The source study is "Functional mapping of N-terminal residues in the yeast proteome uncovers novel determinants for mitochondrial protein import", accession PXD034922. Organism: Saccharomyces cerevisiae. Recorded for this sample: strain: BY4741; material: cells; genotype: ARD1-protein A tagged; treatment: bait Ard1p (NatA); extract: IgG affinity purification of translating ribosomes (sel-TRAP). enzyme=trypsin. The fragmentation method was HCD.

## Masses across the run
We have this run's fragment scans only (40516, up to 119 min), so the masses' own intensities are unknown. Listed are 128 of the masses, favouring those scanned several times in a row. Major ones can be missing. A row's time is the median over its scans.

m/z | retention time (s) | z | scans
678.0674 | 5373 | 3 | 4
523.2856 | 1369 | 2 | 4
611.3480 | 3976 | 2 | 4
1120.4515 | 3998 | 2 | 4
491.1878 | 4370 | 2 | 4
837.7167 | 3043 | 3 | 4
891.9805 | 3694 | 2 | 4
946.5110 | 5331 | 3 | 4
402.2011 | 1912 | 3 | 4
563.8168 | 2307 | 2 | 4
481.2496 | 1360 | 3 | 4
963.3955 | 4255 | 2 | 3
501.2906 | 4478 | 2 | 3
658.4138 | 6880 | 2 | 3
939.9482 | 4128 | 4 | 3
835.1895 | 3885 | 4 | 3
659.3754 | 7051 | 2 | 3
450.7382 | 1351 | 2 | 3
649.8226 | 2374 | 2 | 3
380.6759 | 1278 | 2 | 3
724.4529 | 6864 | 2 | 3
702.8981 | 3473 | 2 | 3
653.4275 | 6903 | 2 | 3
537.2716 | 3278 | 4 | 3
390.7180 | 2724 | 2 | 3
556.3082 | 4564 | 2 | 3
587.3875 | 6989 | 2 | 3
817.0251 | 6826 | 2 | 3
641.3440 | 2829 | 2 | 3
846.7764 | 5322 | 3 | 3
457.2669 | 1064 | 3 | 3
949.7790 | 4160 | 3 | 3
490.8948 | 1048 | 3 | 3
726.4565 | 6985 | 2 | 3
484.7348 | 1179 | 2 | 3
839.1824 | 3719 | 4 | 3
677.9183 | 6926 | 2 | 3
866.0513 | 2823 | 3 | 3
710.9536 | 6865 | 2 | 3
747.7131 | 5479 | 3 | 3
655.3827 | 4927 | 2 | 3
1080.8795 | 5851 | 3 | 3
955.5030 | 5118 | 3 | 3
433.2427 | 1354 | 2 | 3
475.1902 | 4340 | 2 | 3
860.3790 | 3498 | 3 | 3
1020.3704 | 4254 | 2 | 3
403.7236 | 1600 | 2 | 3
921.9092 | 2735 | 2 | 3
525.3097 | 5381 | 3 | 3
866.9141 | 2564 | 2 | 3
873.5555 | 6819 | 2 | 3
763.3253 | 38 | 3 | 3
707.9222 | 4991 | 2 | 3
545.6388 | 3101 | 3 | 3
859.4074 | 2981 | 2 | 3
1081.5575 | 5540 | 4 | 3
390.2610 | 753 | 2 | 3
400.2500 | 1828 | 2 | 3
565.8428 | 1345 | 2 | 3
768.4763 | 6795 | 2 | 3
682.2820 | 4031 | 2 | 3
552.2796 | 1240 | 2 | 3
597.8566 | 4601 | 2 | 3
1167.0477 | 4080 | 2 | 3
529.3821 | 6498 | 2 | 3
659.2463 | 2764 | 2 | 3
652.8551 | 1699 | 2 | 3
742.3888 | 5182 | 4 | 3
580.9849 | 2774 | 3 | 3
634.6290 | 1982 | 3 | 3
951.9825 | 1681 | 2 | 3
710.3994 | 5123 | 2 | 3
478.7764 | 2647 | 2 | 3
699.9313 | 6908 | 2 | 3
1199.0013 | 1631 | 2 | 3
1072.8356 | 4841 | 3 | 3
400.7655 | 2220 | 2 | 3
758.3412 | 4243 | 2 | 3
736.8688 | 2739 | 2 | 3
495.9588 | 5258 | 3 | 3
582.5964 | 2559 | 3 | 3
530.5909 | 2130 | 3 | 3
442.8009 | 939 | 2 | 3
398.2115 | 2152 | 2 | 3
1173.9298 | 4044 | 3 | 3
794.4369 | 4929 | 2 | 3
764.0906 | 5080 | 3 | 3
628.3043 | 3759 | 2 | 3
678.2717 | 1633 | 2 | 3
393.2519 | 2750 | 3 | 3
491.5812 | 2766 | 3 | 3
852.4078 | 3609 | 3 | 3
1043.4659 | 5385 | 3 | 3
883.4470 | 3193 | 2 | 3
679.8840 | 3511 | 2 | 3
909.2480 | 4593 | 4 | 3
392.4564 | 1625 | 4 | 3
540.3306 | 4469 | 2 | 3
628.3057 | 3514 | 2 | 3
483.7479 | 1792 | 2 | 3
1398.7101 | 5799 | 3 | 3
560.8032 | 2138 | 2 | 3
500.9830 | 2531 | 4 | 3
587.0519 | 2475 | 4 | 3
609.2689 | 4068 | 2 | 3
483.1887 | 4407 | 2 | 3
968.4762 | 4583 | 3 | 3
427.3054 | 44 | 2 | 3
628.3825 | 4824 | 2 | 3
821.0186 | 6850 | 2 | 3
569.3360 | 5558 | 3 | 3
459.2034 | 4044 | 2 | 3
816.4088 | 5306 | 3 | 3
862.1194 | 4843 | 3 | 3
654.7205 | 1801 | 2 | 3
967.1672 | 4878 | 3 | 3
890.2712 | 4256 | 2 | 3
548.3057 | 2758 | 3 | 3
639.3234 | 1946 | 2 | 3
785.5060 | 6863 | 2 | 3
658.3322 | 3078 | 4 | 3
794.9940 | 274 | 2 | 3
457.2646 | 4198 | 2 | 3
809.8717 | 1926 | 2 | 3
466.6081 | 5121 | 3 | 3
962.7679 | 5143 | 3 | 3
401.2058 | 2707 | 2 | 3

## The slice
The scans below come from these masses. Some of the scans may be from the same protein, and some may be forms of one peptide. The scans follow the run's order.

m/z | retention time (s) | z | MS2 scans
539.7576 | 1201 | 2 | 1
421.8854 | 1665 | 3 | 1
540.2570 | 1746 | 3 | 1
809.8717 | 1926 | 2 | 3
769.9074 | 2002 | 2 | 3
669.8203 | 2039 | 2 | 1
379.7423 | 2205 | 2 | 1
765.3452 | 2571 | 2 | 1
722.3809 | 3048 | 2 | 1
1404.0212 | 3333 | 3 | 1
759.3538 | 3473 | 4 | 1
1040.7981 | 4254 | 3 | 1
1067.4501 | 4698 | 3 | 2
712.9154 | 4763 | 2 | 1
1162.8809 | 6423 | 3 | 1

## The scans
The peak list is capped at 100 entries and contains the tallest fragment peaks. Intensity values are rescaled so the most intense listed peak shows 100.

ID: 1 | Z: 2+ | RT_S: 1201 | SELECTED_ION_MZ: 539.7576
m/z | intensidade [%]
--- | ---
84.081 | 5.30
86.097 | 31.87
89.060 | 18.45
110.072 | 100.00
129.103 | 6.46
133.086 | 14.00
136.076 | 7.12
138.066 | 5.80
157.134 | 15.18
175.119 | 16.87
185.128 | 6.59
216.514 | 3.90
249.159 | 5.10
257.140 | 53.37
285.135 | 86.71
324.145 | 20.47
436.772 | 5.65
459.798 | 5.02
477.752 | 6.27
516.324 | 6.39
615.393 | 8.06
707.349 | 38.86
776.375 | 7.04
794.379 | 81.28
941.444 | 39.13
Annotation: [(110.072, "H immonium"), (175.119, "y(1)"), (257.140, "a(2)"), (285.135, "b(2)"), (707.349, "y(6)"), (776.375, "y(7)-H2O"), (794.379, "y(7)"), (941.444, "y(8)")]
Possible sequences: {"HFSPSFSNR": "99%"}
From: Protein MSO1 (MSO1, P53604)

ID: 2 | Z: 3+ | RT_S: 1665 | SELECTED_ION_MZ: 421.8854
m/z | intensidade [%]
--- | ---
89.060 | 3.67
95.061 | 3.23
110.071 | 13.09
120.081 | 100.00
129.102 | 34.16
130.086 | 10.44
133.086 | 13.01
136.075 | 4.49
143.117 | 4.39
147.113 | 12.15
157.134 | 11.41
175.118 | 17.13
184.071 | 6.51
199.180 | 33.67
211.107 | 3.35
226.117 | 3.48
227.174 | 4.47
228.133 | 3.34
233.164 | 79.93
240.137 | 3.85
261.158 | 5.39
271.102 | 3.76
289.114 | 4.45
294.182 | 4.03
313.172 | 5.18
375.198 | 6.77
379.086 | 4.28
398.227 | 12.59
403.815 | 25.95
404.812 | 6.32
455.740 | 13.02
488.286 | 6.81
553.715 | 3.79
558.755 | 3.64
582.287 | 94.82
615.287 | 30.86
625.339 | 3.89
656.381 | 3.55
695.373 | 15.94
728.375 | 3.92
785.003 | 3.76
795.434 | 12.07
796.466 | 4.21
Annotation: -
Possible sequences: no reliable match

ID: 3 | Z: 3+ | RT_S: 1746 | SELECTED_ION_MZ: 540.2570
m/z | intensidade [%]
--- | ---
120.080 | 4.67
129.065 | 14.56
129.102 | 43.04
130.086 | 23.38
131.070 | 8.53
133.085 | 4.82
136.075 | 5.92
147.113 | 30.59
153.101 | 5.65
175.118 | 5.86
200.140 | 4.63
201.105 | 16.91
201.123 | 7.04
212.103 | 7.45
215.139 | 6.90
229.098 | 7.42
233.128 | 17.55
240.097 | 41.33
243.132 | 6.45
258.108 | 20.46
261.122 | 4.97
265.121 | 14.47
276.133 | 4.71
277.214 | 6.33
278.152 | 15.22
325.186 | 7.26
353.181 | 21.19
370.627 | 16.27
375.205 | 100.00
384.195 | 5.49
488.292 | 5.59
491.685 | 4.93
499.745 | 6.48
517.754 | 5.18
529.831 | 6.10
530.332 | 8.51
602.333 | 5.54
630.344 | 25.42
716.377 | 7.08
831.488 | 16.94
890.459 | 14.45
Annotation: [(129.102, "y(1)-H2O"), (130.086, "y(1)-NH3"), (147.113, "y(1)"), (201.105, "int(PM-CO)"), (215.139, "int(LE-CO)"), (229.098, "int(PM)"), (240.097, "b(2)-H2O"), (243.132, "int(LE)"), (258.108, "b(2)"), (261.122, "y(2)-NH3"), (278.152, "y(2)"), (325.186, "int(NIP)"), (353.181, "b(3)-H2O"), (375.205, "y(3)"), (488.292, "y(4)"), (602.333, "y(5)"), (716.377, "y(6)")]
Possible sequences: {"EQLEGSSGNNNIPMK as its M+1 isotope": "99%"}
From: Eukaryotic initiation factor 4F subunit p150 (TIF4631, P39935)

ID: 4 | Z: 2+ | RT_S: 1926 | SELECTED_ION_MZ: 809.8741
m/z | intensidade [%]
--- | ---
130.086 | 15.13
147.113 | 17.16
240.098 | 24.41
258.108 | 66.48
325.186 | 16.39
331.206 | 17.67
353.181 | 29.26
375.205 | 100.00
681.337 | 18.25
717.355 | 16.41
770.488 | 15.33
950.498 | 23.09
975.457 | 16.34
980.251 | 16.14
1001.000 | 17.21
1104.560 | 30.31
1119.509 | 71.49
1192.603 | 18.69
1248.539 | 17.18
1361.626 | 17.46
Annotation: [(130.086, "y(1)-NH3"), (147.113, "y(1)"), (240.098, "b(2)-H2O"), (258.108, "b(2)"), (325.186, "int(NIP)"), (353.181, "b(3)-H2O"), (375.205, "y(3)"), (717.355, "y(6)"), (975.457, "y(9)"), (1119.509, "y(11)"), (1248.539, "y(12)"), (1361.626, "y(13)")]
Possible sequences: {"EQLEGSSGNN[Deamidated]NIPMK": "45%", "EQLEGSSGNNN[Deamidated]IPMK": "40%", "EQLEGSSGN[Deamidated]NNIPMK": "10%"}
These differ only in where the modification sits.
From: Eukaryotic initiation factor 4F subunit p150 (TIF4631, P39935)

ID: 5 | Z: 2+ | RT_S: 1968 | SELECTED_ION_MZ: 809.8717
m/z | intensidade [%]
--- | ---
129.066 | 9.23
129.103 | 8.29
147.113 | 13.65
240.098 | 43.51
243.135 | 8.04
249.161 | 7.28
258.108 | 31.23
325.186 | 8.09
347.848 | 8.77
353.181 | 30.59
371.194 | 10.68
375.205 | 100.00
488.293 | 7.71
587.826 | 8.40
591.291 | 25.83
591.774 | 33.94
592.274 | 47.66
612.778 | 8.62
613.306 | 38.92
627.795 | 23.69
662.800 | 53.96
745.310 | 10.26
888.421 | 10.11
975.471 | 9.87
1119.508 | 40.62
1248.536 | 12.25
Annotation: [(129.103, "y(1)-H2O"), (147.113, "y(1)"), (240.098, "b(2)-H2O"), (243.135, "int(LE)"), (258.108, "b(2)"), (353.181, "b(3)-H2O"), (371.194, "b(3)"), (375.205, "y(3)"), (488.293, "y(4)"), (888.421, "y(8)"), (975.471, "y(9)"), (1119.508, "y(11)"), (1248.536, "y(12)")]
Possible sequences: {"EQLEGSSGNNN[Deamidated]IPMK": "35%", "EQLEGSSGN[Deamidated]NNIPMK": "30%", "EQLEGSSGNN[Deamidated]NIPMK": "30%"}
These differ only in where the modification sits.
From: Eukaryotic initiation factor 4F subunit p150 (TIF4631, P39935)

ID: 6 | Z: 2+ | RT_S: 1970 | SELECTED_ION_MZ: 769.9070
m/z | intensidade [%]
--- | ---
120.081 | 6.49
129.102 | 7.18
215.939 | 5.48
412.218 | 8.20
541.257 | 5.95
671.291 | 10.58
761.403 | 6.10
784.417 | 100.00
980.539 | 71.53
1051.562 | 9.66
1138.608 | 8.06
Annotation: [(129.102, "y(1)-H2O"), (541.257, "b(6)-H2O"), (761.403, "precursor-NH3(2+)"), (784.417, "y(7)"), (980.539, "y(9)"), (1051.562, "y(10)"), (1138.608, "y(11)")]
Possible sequences: {"SAIESAPVPPSEQVK": "90%"}
From: Eukaryotic initiation factor 4F subunit p150 (TIF4631, P39935)

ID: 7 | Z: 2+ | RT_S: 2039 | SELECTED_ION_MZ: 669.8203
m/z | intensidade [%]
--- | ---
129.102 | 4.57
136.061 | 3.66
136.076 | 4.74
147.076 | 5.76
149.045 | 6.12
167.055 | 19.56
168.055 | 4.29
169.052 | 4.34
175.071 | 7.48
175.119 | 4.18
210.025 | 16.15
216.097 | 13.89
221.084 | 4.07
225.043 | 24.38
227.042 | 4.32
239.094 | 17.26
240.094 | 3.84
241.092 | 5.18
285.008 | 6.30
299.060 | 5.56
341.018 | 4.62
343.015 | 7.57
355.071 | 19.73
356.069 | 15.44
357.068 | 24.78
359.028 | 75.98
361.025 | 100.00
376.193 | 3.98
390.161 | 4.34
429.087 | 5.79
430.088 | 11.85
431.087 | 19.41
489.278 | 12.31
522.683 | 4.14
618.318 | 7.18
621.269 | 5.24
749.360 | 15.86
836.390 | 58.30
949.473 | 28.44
Annotation: [(147.076, "a(2)"), (175.071, "b(2)"), (175.119, "y(1)"), (376.193, "y(3)"), (390.161, "b(4)"), (489.278, "y(4)"), (618.318, "y(5)"), (749.360, "y(6)"), (836.390, "y(7)"), (949.473, "y(8)")]
Possible sequences: {"SSSQLSMELSNR": "99%"}
From: Protein MUK1 (MUK1, Q02866)

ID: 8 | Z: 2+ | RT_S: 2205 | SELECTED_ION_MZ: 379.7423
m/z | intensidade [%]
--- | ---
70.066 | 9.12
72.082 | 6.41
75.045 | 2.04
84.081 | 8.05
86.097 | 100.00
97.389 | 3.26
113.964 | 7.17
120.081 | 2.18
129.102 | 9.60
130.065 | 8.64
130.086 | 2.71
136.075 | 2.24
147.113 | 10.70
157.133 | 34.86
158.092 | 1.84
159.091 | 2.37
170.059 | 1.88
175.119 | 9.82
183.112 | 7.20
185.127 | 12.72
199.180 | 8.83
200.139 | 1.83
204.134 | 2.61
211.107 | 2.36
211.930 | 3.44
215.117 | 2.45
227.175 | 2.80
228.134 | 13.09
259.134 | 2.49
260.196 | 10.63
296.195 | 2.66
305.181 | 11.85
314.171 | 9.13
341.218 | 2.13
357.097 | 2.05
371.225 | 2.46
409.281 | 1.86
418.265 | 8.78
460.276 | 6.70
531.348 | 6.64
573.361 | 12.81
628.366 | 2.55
Annotation: [(84.081, "K-NH3 immonium"), (86.097, "L/I immonium"), (129.102, "y(1)-H2O"), (130.086, "y(1)-NH3"), (147.113, "y(1)"), (199.180, "int(LL-CO)"), (200.139, "a(2)"), (204.134, "y(2)"), (211.107, "b(2)-NH3"), (227.175, "int(LL)"), (228.134, "b(2)"), (305.181, "y(3)"), (341.218, "b(3)"), (371.225, "precursor-NH3(2+)"), (418.265, "y(4)"), (531.348, "y(5)"), (628.366, "y(6)-NH3")]
Possible sequences: {"LNLLTGK": "98%"}
From: Eukaryotic initiation factor 4F subunit p150 (TIF4631, P39935) (or a close relative)

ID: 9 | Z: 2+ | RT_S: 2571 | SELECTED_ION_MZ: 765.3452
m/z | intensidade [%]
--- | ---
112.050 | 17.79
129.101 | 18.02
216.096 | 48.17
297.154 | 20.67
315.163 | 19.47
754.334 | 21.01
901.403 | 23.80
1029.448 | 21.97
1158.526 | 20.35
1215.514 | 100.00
Annotation: [(216.096, "b(2)"), (297.154, "b(3)-H2O"), (315.163, "b(3)"), (754.334, "y(6)"), (901.403, "y(7)"), (1029.448, "y(8)"), (1158.526, "y(9)"), (1215.514, "y(10)")]
Possible sequences: {"NTVGEQFETDSFR": "99%"}
From: Eukaryotic initiation factor 4F subunit p150 (TIF4631, P39935)

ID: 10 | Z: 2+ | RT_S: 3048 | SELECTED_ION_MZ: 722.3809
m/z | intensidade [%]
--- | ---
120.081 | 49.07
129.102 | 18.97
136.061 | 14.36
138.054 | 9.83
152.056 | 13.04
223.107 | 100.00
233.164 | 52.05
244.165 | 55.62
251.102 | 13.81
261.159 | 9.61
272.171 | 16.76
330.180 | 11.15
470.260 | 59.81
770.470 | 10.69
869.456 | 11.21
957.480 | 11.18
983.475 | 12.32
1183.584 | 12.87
Annotation: [(120.081, "F immonium"), (129.102, "y(1)-H2O"), (233.164, "a(2)"), (244.165, "y(2)"), (261.159, "b(2)"), (330.180, "b(3)-H2O"), (470.260, "y(4)"), (983.475, "y(9)"), (1183.584, "y(11)")]
Possible sequences: {"FLSLNNGIDPEPK": "90%"}
From: Protein MUK1 (MUK1, Q02866)

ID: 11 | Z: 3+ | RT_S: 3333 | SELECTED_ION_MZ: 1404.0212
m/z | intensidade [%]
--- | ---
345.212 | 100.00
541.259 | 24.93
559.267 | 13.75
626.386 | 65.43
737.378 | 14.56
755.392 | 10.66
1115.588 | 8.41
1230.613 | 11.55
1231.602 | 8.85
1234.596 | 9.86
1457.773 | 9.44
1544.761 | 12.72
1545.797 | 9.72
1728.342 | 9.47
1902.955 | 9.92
Annotation: [(345.212, "y(3)"), (541.259, "b(6)-H2O"), (559.267, "b(6)"), (626.386, "y(6)"), (737.378, "b(8)-H2O"), (755.392, "b(8)"), (1115.588, "y(11)"), (1230.613, "y(12)"), (1457.773, "y(14)"), (1544.761, "y(15)"), (1728.342, "y(32)(2+)"), (1902.955, "y(18)")]
Possible sequences: {"SAIESAPVPPSEQVKEETEVAETEQSNIDESATTPAIPTK": "60%"}
From: Eukaryotic initiation factor 4F subunit p150 (TIF4631, P39935), if the peptide is right

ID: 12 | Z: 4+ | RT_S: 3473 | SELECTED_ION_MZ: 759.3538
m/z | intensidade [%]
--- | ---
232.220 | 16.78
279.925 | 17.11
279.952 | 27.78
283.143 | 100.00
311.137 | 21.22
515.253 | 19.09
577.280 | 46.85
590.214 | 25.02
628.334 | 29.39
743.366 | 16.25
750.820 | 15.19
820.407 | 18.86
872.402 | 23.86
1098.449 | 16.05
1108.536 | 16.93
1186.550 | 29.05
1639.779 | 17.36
Annotation: [(283.143, "a(2)"), (311.137, "b(2)"), (515.253, "y(4)"), (628.334, "y(5)"), (743.366, "y(6)"), (820.407, "y(14)(2+)"), (872.402, "y(7)"), (1108.536, "y(19)(2+)"), (1186.550, "y(10)"), (1639.779, "y(14)")]
Possible sequences: {"FYENQHPFQGFPGWLGEKEDLPNER": "90%"}
From: Protein MSO1 (MSO1, P53604)

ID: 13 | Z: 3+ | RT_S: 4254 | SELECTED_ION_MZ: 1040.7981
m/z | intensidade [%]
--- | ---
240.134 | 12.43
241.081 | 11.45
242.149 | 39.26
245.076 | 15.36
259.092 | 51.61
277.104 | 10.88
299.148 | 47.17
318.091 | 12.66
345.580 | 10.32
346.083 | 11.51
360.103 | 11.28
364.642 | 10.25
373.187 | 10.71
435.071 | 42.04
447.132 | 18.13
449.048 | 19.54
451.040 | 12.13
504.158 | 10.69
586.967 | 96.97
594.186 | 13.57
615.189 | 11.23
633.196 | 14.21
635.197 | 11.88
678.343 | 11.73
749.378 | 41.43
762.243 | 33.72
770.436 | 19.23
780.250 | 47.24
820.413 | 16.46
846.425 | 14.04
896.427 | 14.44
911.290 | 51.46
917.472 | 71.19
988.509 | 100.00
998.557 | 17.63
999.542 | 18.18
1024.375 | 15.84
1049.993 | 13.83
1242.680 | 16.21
Annotation: [(240.134, "int(PAA)"), (245.076, "int(DE)"), (259.092, "y(2)-H2O"), (277.104, "y(2)"), (318.091, "int(SDD)"), (360.103, "int(DDE)"), (373.187, "int(ALMG)"), (447.132, "int(ESDD)"), (594.186, "y(5)"), (678.343, "int(PPPKEE)"), (749.378, "b(7)"), (762.243, "y(7)-H2O"), (780.250, "y(7)"), (846.425, "b(8)"), (896.427, "b(18)(2+)"), (911.290, "y(8)"), (917.472, "b(9)"), (988.509, "b(10)"), (1024.375, "y(9)")]
Possible sequences: {"APPPKEEPAAPTSTATNMFSALMGESDDEE": "90%"}
From: Eukaryotic initiation factor 4F subunit p150 (TIF4631, P39935)

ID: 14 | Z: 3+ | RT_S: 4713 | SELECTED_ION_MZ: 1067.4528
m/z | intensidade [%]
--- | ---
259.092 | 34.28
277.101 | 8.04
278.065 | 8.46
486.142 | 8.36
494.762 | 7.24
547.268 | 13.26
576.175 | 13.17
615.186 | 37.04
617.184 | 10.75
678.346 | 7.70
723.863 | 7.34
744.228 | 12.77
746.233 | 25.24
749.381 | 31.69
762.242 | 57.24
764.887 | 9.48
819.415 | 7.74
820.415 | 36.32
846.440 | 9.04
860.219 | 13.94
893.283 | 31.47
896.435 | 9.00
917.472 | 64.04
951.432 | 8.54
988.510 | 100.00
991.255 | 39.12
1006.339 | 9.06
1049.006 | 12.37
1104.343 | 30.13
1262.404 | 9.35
Compared with scan 13, the neutral mass is about 79.96 Da heavier. The peaks in common include that scan's b(7), b(8), b(9), b(10), b(18)(2+) and y(2). Moved by the same mass: scan 13's y(7) to 860.219, y(8) to 991.255, y(9) to 1104.343.
Annotation: [(259.092, "y(2)-H2O"), (277.101, "y(2)"), (494.762, "b(10)(2+)"), (576.175, "y(5)-H3PO4"), (678.346, "int(PPPKEE)"), (749.381, "b(7)"), (762.242, "y(7)-H3PO4"), (764.887, "b(16)-H2O(2+)"), (846.440, "b(8)"), (860.219, "y(7)"), (893.283, "y(8)-H3PO4"), (896.435, "b(18)(2+)"), (917.472, "b(9)"), (988.510, "b(10)"), (991.255, "y(8)"), (1049.006, "b(21)(2+)"), (1104.343, "y(9)"), (1262.404, "y(11)")]
Possible sequences: {"APPPKEEPAAPTSTATNMFSALMGES[Phospho]DDEE": "80%"}
From: Eukaryotic initiation factor 4F subunit p150 (TIF4631, P39935), if the peptide is right

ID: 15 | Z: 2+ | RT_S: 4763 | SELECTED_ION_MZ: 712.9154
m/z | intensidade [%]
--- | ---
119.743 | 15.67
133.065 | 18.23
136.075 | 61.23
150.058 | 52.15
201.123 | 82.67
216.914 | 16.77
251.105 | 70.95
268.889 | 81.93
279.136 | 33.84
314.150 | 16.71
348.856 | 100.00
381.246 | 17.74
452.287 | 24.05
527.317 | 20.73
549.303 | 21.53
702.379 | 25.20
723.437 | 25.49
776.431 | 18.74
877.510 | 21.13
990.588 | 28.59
Annotation: -
Possible sequences: no confident match

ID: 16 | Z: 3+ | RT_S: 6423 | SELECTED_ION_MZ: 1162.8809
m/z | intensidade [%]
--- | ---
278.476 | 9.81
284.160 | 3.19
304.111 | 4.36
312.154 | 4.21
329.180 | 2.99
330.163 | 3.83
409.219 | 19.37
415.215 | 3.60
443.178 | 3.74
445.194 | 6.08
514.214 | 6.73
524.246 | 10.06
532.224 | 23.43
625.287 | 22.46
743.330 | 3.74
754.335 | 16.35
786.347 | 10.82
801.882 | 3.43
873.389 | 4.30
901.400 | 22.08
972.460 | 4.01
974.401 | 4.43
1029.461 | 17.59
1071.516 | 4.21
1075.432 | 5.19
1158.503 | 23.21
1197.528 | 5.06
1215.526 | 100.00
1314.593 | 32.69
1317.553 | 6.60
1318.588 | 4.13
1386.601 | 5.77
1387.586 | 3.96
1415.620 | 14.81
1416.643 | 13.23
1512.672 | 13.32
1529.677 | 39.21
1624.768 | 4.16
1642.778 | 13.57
Relative to scan 9, the neutral mass is about 1956.95 Da heavier. The peaks in common include that scan's y(6), y(7), y(8), y(9) and y(10).
Annotation: [(304.111, "int(TDS)"), (312.154, "b(3)-H2O"), (329.180, "int(LNT)"), (330.163, "b(3)"), (409.219, "y(3)"), (415.215, "int(ESVV)"), (443.178, "int(PSEE)"), (445.194, "b(4)"), (514.214, "b(5)-H2O"), (524.246, "y(4)"), (532.224, "b(5)"), (625.287, "y(5)"), (754.335, "y(6)"), (901.400, "y(7)"), (974.401, "b(9)"), (1029.461, "y(8)"), (1075.432, "b(10)"), (1158.503, "y(9)"), (1197.528, "y(10)-H2O"), (1215.526, "y(10)"), (1314.593, "y(11)"), (1317.553, "b(12)"), (1386.601, "b(13)-H2O"), (1415.620, "y(12)"), (1512.672, "y(13)-NH3"), (1529.677, "y(13)"), (1624.768, "y(14)-H2O"), (1642.778, "y(14)")]
Possible sequences: {"DLTDSPSEETLESVVELLNTVGEQFETDSFR": "99%"}
From: Eukaryotic initiation factor 4F subunit p150 (TIF4631, P39935)

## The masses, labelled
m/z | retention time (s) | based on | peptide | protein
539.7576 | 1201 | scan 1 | HFSPSFSNR | MSO1
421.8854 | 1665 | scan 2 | not assigned | -
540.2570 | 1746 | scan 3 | EQLEGSSGNNNIPMK as its M+1 isotope | TIF4631
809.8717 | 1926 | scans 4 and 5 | EQLEGSSGNN[Deamidated]NIPMK (site uncertain) | TIF4631
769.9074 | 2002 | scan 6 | SAIESAPVPPSEQVK | TIF4631
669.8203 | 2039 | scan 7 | SSSQLSMELSNR | MUK1
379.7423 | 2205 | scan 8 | LNLLTGK | TIF4631 (or a close relative)
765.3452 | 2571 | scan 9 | NTVGEQFETDSFR | TIF4631
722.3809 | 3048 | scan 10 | FLSLNNGIDPEPK | MUK1
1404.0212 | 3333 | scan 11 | SAIESAPVPPSEQVKEETEVAETEQSNIDESATTPAIPTK (uncertain) | TIF4631, if the peptide is right
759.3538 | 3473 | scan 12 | FYENQHPFQGFPGWLGEKEDLPNER | MSO1
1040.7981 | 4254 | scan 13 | APPPKEEPAAPTSTATNMFSALMGESDDEE | TIF4631
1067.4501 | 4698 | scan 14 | APPPKEEPAAPTSTATNMFSALMGES[Phospho]DDEE (uncertain) | TIF4631, if the peptide is right
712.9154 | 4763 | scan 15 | not assigned | -
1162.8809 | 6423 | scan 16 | DLTDSPSEETLESVVELLNTVGEQFETDSFR | TIF4631

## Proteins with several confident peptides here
- Scans 1 and 12: 2 peptides of Protein MSO1 (MSO1, P53604). These scans cover residues 56-80 and 98-106 of its 210 residues.
- Scans 3, 4, 5, 6, 8, 9, 13 and 16: 6 peptides of Eukaryotic initiation factor 4F subunit p150 (TIF4631, P39935). These scans cover residues 226-240, 333-347, 756-762, 774-804 and 923-952 of its 952 residues. 1 of the peptides could also come from a close relative. Scans 11 and 14 may belong here too.
- Scans 7 and 10: 2 peptides of Protein MUK1 (MUK1, Q02866). These scans cover residues 300-312 and 521-532 of its 612 residues.